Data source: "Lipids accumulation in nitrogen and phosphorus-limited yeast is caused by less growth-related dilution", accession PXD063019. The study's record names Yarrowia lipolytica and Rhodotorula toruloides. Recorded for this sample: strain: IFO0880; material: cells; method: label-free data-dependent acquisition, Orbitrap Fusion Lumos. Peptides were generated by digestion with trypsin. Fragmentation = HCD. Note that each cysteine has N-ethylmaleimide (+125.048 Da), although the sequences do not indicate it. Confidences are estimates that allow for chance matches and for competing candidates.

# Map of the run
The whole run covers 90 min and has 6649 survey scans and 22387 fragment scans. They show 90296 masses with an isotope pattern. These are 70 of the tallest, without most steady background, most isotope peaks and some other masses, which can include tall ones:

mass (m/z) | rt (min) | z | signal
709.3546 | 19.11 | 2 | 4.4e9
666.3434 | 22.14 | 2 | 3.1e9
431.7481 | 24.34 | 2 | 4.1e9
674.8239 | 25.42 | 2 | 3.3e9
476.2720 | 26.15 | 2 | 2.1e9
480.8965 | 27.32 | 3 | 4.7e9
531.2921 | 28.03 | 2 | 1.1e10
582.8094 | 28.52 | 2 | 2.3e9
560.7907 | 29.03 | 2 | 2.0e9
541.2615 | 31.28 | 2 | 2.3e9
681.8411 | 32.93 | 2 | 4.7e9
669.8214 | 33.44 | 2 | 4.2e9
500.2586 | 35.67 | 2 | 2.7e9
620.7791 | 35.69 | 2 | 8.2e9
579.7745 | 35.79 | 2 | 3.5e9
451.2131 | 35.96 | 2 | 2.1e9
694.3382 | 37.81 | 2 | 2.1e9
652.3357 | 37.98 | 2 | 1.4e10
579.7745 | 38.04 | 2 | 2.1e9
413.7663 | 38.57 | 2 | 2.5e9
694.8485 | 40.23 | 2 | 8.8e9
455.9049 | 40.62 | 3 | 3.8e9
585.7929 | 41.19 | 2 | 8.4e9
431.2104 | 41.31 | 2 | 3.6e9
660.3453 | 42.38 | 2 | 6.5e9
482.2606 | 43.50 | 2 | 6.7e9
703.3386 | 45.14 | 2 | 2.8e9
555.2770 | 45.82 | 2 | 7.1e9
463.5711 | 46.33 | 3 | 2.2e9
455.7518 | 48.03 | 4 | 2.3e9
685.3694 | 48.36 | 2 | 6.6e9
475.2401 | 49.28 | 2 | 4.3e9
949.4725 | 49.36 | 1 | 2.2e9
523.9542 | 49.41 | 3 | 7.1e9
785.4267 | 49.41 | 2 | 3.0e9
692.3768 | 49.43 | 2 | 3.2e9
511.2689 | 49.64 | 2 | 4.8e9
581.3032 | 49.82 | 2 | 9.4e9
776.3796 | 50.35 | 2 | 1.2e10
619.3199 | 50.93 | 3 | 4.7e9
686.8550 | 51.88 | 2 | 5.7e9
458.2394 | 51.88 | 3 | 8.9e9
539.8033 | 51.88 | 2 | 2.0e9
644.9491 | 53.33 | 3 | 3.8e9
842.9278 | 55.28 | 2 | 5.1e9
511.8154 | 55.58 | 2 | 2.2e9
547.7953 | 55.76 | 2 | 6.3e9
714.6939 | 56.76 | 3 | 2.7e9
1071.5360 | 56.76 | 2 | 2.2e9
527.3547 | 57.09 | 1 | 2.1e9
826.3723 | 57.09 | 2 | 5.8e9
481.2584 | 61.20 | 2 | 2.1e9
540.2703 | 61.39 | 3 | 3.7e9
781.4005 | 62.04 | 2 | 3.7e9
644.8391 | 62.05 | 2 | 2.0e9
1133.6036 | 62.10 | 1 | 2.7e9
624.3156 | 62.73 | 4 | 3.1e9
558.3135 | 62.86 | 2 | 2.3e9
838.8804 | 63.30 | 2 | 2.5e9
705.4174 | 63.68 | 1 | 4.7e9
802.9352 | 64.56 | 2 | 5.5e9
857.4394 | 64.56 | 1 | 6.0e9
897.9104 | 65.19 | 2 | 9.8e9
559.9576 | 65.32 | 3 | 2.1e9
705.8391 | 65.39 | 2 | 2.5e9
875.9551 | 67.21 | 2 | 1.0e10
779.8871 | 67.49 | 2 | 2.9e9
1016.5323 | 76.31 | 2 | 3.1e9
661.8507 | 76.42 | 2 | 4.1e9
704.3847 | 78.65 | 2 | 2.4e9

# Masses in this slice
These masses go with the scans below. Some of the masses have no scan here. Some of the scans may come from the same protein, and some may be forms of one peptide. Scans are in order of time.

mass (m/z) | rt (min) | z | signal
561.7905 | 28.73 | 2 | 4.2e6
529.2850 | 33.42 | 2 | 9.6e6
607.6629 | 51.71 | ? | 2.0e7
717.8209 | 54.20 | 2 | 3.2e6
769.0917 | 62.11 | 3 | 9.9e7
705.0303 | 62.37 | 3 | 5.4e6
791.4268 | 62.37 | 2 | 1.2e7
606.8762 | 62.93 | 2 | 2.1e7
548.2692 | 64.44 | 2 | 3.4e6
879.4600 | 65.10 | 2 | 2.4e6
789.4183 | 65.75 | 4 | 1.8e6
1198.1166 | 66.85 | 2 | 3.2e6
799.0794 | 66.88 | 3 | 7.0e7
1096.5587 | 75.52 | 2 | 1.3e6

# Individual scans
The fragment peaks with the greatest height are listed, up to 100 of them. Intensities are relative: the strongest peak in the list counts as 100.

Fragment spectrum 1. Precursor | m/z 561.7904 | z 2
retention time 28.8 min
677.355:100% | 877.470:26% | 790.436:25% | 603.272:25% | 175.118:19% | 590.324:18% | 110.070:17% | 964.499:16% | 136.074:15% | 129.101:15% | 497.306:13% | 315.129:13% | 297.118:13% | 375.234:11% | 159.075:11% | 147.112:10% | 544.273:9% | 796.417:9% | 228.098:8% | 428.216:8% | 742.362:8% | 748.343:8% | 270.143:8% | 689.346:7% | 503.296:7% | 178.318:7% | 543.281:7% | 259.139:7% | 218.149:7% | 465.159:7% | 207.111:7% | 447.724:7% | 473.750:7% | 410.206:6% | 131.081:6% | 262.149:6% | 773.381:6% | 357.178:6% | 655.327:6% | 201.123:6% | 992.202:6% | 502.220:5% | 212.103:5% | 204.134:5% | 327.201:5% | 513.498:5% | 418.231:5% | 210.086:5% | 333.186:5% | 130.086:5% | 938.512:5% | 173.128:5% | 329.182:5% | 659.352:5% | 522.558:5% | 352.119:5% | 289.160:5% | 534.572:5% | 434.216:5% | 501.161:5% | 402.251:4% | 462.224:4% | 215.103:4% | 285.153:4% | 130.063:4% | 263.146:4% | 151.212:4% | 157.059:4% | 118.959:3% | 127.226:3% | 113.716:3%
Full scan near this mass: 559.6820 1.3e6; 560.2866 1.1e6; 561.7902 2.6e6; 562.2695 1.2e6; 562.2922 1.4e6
Sequence: ASSSISSTLNR [99%]
Annotated peaks: a2 = 131.08; b2 = 159.08; internal SI-CO = 173.13; y1 = 175.12; internal SI = 201.12; b3-H2O = 228.10; y2 = 289.16; b4-H2O = 315.13; internal TLN = 329.18; y3 = 402.25; b5-H2O = 428.22; y9-H2O++ = 473.75; y4 = 503.30; y5 = 590.32; y6-H2O = 659.35; y6 = 677.36; y7 = 790.44; y8 = 877.47; y9 = 964.50

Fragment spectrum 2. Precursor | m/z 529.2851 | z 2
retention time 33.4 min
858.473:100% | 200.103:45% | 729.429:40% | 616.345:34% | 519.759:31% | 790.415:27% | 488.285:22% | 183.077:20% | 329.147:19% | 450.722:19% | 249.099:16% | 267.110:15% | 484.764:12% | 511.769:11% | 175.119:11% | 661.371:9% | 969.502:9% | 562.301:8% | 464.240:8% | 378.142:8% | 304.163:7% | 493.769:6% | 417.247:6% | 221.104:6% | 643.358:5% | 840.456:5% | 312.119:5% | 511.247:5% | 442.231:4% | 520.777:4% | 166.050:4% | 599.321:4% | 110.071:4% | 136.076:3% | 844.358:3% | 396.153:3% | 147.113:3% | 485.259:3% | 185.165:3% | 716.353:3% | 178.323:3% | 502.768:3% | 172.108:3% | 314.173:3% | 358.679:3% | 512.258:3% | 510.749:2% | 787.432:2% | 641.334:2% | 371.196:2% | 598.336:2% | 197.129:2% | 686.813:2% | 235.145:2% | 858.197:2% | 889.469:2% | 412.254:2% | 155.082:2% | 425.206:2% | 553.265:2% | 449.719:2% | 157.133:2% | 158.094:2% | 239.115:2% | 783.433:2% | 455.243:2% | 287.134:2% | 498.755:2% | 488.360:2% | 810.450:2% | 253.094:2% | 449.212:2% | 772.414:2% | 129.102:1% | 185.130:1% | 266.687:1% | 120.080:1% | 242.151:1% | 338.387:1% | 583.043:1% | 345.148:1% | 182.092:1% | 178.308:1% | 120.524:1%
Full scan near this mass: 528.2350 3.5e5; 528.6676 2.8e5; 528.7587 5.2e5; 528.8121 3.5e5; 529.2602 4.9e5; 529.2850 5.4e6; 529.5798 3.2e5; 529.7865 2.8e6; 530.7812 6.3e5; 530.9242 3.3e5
Sequence: AQELQAIER [99%]
Annotated peaks: internal AI-CO = 157.13; y1-NH3 = 158.09; a2 = 172.11; y1 = 175.12; b2-H2O = 182.09; b2-NH3 = 183.08; internal AI = 185.13; b2 = 200.10; internal LQ = 242.15; y2-NH3 = 287.13; y2 = 304.16; b3-NH3 = 312.12; internal AIE = 314.17; b3 = 329.15; internal QEL = 371.20; y3 = 417.25; b4-NH3 = 425.21; b4 = 442.23; y8-H2O++ = 484.76; y8-NH3++ = 485.26; y4 = 488.29; y8++ = 493.77; precursor-NH3++ = 520.78; b5-NH3 = 553.27; y5-H2O = 598.34; y5-NH3 = 599.32; y5 = 616.35; b6 = 641.33; y6 = 729.43; y7-H2O = 840.46; y7 = 858.47; y8-NH3 = 969.50

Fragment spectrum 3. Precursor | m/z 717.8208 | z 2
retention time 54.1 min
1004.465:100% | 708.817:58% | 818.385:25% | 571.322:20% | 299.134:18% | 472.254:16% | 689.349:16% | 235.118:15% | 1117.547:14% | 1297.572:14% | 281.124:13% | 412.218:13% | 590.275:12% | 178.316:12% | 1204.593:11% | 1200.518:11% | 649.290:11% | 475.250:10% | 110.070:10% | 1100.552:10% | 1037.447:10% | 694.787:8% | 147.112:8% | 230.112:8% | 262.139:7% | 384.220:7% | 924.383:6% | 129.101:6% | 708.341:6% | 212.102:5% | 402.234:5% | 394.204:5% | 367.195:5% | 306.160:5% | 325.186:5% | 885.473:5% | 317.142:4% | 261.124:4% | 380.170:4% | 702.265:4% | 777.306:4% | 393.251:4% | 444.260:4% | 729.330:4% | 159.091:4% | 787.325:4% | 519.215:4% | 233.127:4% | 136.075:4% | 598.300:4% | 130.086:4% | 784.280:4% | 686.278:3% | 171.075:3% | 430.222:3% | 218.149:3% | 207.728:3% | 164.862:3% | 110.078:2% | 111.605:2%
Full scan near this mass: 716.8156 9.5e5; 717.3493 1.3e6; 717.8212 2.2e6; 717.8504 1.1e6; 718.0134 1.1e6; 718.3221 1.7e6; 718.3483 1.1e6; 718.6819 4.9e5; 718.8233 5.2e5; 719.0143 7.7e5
Sequence: HPYLFSCAEDK [99%]
Annotated peaks: imm. H = 110.07; y1-H2O = 129.10; y1-NH3 = 130.09; imm. Y = 136.08; y1 = 147.11; b2 = 235.12; y2 = 262.14; b3-H2O = 380.17; y10++ = 649.29; precursor-H2O++ = 708.82; y6 = 777.31; y9 = 1200.52; y10 = 1297.57
Likely interfering peptide: GATSIWEVDGAEAK (2+), giving y2 = 218.15; b3 = 230.11; b4 = 317.14; y5 = 475.25; y6 = 590.28; y8 = 818.39; y9 = 1004.47; y10 = 1117.55

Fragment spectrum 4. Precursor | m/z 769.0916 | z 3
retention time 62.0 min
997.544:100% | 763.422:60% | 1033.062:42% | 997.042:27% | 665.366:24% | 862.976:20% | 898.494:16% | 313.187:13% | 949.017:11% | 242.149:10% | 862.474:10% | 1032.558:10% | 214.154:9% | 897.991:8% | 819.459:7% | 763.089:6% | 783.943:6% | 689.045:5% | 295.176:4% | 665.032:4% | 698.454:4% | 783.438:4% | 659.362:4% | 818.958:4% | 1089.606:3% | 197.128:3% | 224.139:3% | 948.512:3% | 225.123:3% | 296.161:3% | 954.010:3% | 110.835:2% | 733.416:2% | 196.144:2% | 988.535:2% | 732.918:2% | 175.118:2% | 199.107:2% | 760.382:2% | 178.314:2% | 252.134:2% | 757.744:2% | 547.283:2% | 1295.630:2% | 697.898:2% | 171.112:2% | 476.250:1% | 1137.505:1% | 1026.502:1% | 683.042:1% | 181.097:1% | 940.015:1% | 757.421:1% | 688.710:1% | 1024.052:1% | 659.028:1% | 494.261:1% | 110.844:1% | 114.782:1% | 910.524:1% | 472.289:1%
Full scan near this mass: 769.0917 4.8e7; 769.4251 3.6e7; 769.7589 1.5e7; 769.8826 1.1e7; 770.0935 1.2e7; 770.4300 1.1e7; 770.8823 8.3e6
Sequence: not identified

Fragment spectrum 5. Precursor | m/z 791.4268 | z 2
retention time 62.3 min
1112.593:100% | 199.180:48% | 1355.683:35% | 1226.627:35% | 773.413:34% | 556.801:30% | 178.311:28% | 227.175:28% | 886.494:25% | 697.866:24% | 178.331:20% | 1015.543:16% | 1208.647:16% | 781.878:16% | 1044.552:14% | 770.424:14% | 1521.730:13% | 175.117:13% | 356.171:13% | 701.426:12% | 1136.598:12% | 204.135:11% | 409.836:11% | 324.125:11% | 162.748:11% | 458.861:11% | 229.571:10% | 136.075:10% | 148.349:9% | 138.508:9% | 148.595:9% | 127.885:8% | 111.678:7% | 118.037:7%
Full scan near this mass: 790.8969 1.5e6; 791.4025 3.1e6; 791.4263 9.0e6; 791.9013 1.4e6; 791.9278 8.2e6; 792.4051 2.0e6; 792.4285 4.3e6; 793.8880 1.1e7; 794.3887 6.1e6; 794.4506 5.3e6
Sequence: LIENPELEEQVLR [99%]
Annotated peaks: y1 = 175.12; a2 = 199.18; b2 = 227.18; y9++ = 556.80; y6 = 773.41; y7 = 886.49; y8 = 1015.54; y9 = 1112.59; y10 = 1226.63; y11 = 1355.68

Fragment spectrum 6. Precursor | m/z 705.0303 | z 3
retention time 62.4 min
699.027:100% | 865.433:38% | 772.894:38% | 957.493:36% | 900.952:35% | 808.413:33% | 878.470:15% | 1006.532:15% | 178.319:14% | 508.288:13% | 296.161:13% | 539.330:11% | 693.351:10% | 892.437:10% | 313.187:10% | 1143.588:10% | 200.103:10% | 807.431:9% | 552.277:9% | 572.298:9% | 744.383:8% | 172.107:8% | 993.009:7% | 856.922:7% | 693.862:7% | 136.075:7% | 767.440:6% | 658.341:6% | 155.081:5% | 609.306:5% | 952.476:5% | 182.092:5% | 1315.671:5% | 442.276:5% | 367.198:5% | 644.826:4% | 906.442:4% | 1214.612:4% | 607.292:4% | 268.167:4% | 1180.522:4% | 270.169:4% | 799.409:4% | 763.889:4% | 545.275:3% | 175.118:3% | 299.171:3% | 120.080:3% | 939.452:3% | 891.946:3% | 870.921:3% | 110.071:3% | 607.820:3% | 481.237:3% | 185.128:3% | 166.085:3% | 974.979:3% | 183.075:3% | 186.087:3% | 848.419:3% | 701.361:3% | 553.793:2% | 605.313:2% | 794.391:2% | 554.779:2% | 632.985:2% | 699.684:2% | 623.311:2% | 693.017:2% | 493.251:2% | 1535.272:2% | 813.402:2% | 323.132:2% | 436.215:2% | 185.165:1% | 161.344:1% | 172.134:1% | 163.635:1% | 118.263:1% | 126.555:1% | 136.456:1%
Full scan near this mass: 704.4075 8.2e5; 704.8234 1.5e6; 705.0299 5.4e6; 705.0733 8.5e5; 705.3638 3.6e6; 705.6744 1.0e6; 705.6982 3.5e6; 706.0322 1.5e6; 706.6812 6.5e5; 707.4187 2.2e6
Sequence: QALANAGTATAHQALADFSVR [99%]
Annotated peaks: imm. H = 110.07; imm. F = 120.08; a2 = 172.11; y1 = 175.12; b2-H2O = 182.09; b2-NH3 = 183.08; internal AL = 185.13; internal AN = 186.09; b2 = 200.10; b3-NH3 = 296.16; internal LAN = 299.17; b3 = 313.19; b4-NH3 = 367.20; b5-NH3 = 481.24; y4 = 508.29; b12-H2O++ = 545.28; b6-NH3 = 552.28; y10++ = 572.30; y11++ = 607.82; y5 = 623.31; b14-H2O++ = 644.83; y12++ = 658.34; y13++ = 693.86; precursor-H2O+++ = 699.03; b15-H2O++ = 701.36; y14++ = 744.38; y15-H2O++ = 763.89; y15++ = 772.89; b17-H2O++ = 794.39; y16-H2O++ = 799.41; y7 = 807.43; y16++ = 808.41; y17-NH3++ = 856.92; y17++ = 865.43; y8 = 878.47; y18-H2O++ = 891.95; y18-NH3++ = 892.44; y18++ = 900.95; b11-H2O = 952.48; y19++ = 957.49; y20++ = 993.01; y9 = 1006.53; y10 = 1143.59; y12 = 1315.67

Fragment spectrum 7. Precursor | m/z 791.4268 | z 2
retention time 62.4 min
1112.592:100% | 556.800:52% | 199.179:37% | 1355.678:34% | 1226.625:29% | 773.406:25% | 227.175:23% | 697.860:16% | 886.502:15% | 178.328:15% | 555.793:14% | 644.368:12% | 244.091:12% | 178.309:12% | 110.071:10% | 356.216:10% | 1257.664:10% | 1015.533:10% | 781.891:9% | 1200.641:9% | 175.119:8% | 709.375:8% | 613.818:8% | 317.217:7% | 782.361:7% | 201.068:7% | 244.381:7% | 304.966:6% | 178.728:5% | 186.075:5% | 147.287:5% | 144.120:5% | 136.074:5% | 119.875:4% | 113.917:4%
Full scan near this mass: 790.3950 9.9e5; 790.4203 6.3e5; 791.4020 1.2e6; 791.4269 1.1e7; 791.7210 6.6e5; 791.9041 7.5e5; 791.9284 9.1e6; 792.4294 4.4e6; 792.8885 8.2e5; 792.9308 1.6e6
Same precursor as scan 5 and at about the same time. The peaks in common include scan 5's y1, y6, y7, y8, y9, y9++, y10 and y11.
Sequence: LIENPELEEQVLR [99%]
Annotated peaks: y1 = 175.12; a2 = 199.18; b2 = 227.18; internal EN = 244.09; b3 = 356.22; y9++ = 556.80; y10++ = 613.82; y5 = 644.37; y6 = 773.41; y7 = 886.50; y8 = 1015.53; y9 = 1112.59; y10 = 1226.63; y11 = 1355.68

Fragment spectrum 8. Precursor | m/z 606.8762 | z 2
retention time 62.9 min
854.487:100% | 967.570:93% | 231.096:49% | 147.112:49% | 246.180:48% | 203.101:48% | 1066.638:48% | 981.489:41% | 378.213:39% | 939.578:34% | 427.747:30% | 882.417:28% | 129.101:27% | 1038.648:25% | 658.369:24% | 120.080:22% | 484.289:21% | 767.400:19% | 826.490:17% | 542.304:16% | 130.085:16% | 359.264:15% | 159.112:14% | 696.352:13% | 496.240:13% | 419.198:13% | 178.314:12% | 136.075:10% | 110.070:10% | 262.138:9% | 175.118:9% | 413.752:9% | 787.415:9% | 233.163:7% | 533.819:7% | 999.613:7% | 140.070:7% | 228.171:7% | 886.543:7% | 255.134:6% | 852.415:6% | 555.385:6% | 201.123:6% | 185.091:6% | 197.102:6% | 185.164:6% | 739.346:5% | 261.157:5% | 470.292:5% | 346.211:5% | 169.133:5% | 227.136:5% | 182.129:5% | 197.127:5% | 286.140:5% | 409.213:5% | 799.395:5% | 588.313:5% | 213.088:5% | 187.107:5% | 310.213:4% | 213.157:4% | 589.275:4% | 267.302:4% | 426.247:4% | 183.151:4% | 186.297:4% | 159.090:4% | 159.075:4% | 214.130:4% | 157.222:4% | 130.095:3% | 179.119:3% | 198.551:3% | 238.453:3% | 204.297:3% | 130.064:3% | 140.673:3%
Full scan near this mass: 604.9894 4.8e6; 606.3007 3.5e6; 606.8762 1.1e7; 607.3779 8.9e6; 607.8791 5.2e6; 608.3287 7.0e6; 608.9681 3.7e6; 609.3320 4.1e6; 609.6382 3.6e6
Sequence: GRLPSFPVIVK [99%]
Annotated peaks: imm. F = 120.08; y1-H2O = 129.10; y1-NH3 = 130.09; y1 = 147.11; internal PV-CO = 169.13; internal PS = 185.09; internal VI-CO = 185.16; b2-NH3 = 197.10; internal PV = 197.13; internal VI = 213.16; b2 = 214.13; y2-H2O = 228.17; y2 = 246.18; internal PVI = 310.21; y3 = 359.26; b7++ = 378.21; b8++ = 427.75; b9++ = 484.29; b10++ = 533.82; y5 = 555.39; b6 = 658.37; a8 = 826.49; b8 = 854.49; y8 = 886.54; a9 = 939.58; b9 = 967.57; y9 = 999.61; a10 = 1038.65; b10 = 1066.64

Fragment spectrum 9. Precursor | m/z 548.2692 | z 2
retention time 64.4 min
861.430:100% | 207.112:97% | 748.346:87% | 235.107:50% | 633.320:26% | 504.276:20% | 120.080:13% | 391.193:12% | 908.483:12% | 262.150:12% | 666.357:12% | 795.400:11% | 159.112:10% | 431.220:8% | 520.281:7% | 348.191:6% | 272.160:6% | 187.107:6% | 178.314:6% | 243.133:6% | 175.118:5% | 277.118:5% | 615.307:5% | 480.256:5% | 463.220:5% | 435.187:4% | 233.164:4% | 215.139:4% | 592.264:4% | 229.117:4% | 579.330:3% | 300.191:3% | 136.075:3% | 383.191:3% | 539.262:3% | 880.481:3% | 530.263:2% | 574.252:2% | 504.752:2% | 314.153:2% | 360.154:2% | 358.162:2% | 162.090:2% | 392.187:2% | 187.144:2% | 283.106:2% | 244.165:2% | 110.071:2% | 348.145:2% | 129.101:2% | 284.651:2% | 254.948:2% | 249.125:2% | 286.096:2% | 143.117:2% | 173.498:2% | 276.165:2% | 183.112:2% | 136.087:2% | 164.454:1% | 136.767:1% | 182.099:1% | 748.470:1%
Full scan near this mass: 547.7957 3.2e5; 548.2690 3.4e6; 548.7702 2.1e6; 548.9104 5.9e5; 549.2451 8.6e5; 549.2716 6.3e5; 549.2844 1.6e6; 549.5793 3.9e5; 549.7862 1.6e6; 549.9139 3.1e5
Sequence: SFLDEIESR [99%]
Annotated peaks: imm. F = 120.08; y1 = 175.12; a2 = 207.11; internal EI-CO = 215.14; internal LD = 229.12; b2 = 235.11; internal EI = 243.13; y2 = 262.15; b3 = 348.19; internal LDE = 358.16; y3 = 391.19; y7++ = 431.22; b4 = 463.22; y4 = 504.28; y8++ = 504.75; precursor-H2O++ = 539.26; b5-H2O = 574.25; b5 = 592.26; y5-H2O = 615.31; y5 = 633.32; y6 = 748.35; y7 = 861.43

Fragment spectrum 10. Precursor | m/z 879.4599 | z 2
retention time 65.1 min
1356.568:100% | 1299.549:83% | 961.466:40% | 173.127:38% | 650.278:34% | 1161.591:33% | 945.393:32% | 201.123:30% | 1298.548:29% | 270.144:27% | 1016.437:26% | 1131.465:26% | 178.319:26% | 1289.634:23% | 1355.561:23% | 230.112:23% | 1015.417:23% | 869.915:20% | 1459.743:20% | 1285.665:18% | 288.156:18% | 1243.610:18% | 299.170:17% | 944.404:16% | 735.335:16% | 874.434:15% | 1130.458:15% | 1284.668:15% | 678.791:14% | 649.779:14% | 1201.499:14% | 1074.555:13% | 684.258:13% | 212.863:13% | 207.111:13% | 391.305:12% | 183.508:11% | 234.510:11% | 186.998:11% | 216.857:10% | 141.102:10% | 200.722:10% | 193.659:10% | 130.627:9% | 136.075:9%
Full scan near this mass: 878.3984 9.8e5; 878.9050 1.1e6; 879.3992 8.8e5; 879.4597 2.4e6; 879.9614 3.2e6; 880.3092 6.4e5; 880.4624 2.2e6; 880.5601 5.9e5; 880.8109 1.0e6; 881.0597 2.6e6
Sequence: NALGLQSLSGGLGGETGAR [90%]
Annotated peaks: b3 = 299.17; y10 = 874.43; y11 = 961.47; y12 = 1074.56; y13 = 1161.59; y14 = 1289.63; y16 = 1459.74

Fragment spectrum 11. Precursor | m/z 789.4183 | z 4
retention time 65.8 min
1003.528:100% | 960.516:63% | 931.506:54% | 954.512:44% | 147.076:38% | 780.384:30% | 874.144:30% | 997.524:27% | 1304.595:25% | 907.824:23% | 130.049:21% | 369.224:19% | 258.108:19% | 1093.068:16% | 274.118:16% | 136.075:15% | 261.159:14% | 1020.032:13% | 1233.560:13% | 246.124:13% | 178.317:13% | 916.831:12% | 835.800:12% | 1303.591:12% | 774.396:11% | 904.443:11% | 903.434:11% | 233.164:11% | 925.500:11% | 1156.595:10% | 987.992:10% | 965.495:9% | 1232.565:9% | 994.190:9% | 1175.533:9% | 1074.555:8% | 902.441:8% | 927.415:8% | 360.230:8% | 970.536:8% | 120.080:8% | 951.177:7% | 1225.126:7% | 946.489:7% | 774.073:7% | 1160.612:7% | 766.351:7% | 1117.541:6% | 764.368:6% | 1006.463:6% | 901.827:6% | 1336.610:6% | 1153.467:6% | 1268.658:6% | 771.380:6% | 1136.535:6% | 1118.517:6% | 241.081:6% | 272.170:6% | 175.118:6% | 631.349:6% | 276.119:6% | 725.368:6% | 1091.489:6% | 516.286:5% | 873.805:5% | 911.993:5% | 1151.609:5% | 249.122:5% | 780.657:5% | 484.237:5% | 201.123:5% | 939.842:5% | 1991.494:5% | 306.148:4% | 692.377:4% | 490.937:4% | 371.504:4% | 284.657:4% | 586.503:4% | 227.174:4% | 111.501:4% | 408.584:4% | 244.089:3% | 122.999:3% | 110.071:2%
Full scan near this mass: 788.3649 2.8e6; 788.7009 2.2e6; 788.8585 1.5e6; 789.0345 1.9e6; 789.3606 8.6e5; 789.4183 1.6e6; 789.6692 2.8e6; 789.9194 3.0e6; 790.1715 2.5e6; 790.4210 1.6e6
Sequence: no peptide assigned

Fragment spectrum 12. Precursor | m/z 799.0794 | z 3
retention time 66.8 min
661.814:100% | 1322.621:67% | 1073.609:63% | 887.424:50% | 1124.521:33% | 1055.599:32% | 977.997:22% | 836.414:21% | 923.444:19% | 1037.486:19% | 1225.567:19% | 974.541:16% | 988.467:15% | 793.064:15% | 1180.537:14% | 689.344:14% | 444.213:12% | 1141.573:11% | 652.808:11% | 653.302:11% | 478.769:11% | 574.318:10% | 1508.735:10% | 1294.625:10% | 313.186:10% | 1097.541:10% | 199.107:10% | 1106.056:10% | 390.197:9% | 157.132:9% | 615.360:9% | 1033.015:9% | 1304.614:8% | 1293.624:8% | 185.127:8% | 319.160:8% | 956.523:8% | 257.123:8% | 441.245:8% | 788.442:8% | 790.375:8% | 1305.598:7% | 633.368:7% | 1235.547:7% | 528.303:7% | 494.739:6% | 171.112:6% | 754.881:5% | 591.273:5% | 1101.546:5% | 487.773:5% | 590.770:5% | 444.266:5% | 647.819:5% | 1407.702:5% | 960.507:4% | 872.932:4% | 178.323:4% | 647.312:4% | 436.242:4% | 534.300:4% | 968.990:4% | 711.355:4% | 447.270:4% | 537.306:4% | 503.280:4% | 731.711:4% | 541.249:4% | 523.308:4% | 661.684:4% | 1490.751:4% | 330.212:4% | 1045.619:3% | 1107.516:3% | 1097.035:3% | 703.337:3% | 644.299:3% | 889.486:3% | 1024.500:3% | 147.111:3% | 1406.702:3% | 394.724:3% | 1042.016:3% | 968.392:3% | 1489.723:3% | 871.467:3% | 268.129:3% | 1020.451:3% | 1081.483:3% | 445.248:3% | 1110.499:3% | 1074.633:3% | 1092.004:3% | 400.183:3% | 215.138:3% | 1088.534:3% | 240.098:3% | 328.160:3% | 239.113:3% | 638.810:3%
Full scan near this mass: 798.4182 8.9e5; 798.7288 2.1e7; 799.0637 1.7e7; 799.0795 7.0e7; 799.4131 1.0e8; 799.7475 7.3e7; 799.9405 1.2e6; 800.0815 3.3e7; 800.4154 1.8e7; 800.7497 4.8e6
Sequence: LAQQPIHVSVPTSNSFDALAGDK [99%]
Annotated peaks: y1 = 147.11; a2 = 157.13; internal PT-CO = 171.11; b2 = 185.13; internal PT = 199.11; internal QQ = 257.12; b3 = 313.19; y3 = 319.16; internal AQQ = 328.16; y4 = 390.20; b7++ = 394.72; internal PTSN = 400.18; b4 = 441.25; internal PIHV = 447.27; b9-H2O++ = 478.77; b9++ = 487.77; y5 = 503.28; b10-H2O++ = 528.30; internal PIHVS = 534.30; b10++ = 537.31; y6 = 574.32; b6-H2O = 633.37; y13-H2O++ = 652.81; y13-NH3++ = 653.30; y13++ = 661.81; y7 = 689.34; y14++ = 711.36; b7 = 788.44; y8 = 836.41; y17++ = 872.93; y9 = 923.44; b9-H2O = 956.52; y19-H2O++ = 968.99; b9 = 974.54; y19++ = 978.00; y20-H2O++ = 1033.02; y10 = 1037.49; y20++ = 1042.02; a10 = 1045.62; b10-H2O = 1055.60; b10 = 1073.61; y21-NH3++ = 1097.54; y21++ = 1106.06; y11 = 1124.52; y22++ = 1141.57; y12 = 1225.57; y13-H2O = 1304.61; y13-NH3 = 1305.60; y13 = 1322.62; y15 = 1508.74
Likely interfering peptide: IVGMNDHGDGLALLTPSGSDAPTR (3+), giving y7 = 703.34; y9 = 887.42; y10 = 988.47; y11 = 1101.55; b12 = 1180.54; b13 = 1293.62; b14 = 1406.70

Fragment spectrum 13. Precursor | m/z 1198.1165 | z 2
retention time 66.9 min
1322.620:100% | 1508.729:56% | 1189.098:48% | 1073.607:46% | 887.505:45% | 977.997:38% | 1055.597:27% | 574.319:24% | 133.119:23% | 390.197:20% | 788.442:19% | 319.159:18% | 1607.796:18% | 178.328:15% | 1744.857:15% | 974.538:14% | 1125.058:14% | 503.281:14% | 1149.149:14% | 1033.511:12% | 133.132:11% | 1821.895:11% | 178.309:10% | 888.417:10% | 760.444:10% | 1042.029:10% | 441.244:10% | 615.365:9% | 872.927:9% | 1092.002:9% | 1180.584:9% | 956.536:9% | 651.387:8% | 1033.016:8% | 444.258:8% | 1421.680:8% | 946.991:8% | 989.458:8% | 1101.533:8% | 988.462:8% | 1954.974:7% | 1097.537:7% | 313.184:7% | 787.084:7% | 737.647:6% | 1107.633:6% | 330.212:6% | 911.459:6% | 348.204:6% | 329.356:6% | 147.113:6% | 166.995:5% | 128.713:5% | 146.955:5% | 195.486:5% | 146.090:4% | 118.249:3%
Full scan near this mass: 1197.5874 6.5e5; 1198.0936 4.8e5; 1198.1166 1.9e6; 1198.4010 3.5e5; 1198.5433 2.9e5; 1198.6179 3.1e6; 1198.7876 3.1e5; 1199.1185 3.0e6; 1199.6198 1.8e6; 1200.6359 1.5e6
Same neutral mass as scan 12, in a different charge state and at about the same time. The peaks in common include scan 12's y4, y5, y6, y13, y15, y17++, y19++ and y20++.
Sequence: LAQQPIHVSVPTSNSFDALAGDK [99%]
Annotated peaks: y1 = 147.11; b3 = 313.18; y3 = 319.16; internal PIH = 348.20; y4 = 390.20; b4 = 441.24; y5 = 503.28; y6 = 574.32; b6 = 651.39; a7 = 760.44; b7 = 788.44; y17++ = 872.93; b8 = 887.51; b17++ = 911.46; b18++ = 946.99; b9-H2O = 956.54; b9 = 974.54; y19++ = 978.00; y20-H2O++ = 1033.02; y20-NH3++ = 1033.51; y20++ = 1042.03; b10-H2O = 1055.60; b10 = 1073.61; y21-NH3++ = 1097.54; b22++ = 1125.06; precursor-H2O++ = 1189.10; y13 = 1322.62; y14 = 1421.68; y15 = 1508.73; y16 = 1607.80; y17 = 1744.86; b17 = 1821.90; y19 = 1954.97

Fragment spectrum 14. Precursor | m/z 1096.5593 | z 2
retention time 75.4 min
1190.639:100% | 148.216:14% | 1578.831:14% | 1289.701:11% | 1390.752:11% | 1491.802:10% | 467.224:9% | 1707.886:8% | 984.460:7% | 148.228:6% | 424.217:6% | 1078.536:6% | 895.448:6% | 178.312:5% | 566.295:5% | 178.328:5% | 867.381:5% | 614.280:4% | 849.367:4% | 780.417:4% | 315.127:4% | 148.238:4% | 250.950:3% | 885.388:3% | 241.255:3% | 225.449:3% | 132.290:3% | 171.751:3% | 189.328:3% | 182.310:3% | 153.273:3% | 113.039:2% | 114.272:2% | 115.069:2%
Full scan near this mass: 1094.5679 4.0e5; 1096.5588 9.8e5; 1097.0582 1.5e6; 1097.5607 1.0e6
Sequence: EGLNAESTTVPVVDTLAAGYGK [90%]
Annotated peaks: internal NAE = 315.13; y4 = 424.22; b5-H2O = 467.22; y6 = 566.30; b6 = 614.28; y8 = 780.42; b9-H2O = 885.39; y9 = 895.45; b10-H2O = 984.46; y12 = 1190.64; y13 = 1289.70; y14 = 1390.75; y15 = 1491.80; y16 = 1578.83; y17 = 1707.89

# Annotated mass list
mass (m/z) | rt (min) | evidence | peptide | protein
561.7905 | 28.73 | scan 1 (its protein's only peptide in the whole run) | ASSSISSTLNR | BY PROTMAP: gi|342318875|gb|EGU10831.1| Proteophosphoglycan 5 [Rhodotorula glutinis ATCC 204091] (A0A0K3CPS4) (rests on one peptide)
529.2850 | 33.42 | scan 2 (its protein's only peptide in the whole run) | AQELQAIER | J domain-containing protein (A0A2T0AHX3) (rests on one peptide)
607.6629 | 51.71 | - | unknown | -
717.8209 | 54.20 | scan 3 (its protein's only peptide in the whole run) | HPYLFSCAEDK | Pre-mRNA-splicing factor PRP46 (A0A061AQC3) (rests on one peptide)
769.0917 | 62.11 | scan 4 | unknown | -
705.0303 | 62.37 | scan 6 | QALANAGTATAHQALADFSVR | Cell wall surface anchor family protein (A0A0K3CI00)
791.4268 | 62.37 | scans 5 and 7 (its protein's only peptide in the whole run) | LIENPELEEQVLR | OTU domain-containing protein (A0A0K3CP69) (rests on one peptide)
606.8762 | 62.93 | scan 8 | GRLPSFPVIVK | Large subunit ribosomal protein L27Ae (A0A511KA12)
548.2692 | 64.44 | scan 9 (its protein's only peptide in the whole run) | SFLDEIESR | Phenol 2-monooxygenase (A0A2T0AD14) (rests on one peptide)
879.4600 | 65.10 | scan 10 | NALGLQSLSGGLGGETGAR | Cell wall surface anchor family protein (A0A0K3CI00)
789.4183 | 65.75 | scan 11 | unknown | -
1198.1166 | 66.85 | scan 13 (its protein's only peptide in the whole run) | LAQQPIHVSVPTSNSFDALAGDK | Arginine methyl transferase (A0A0K3CK60) (rests on one peptide)
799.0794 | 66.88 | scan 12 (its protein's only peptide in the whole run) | LAQQPIHVSVPTSNSFDALAGDK | Arginine methyl transferase (A0A0K3CK60) (rests on one peptide)
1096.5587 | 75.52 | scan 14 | EGLNAESTTVPVVDTLAAGYGK | Large subunit ribosomal protein L27Ae (A0A511KA12)

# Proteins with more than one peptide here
- Scans 6 and 10: 2 peptides of Cell wall surface anchor family protein (FGENESH: predicted gene_7.376, A0A0K3CI00). These scans cover residues 683-703 and 766-784 of its 814 residues.
- Scans 8 and 14: 2 peptides of Large subunit ribosomal protein L27Ae (Rt10032_c03g1240, A0A511KA12). These scans cover residues 182-203 and 208-218 of its 241 residues.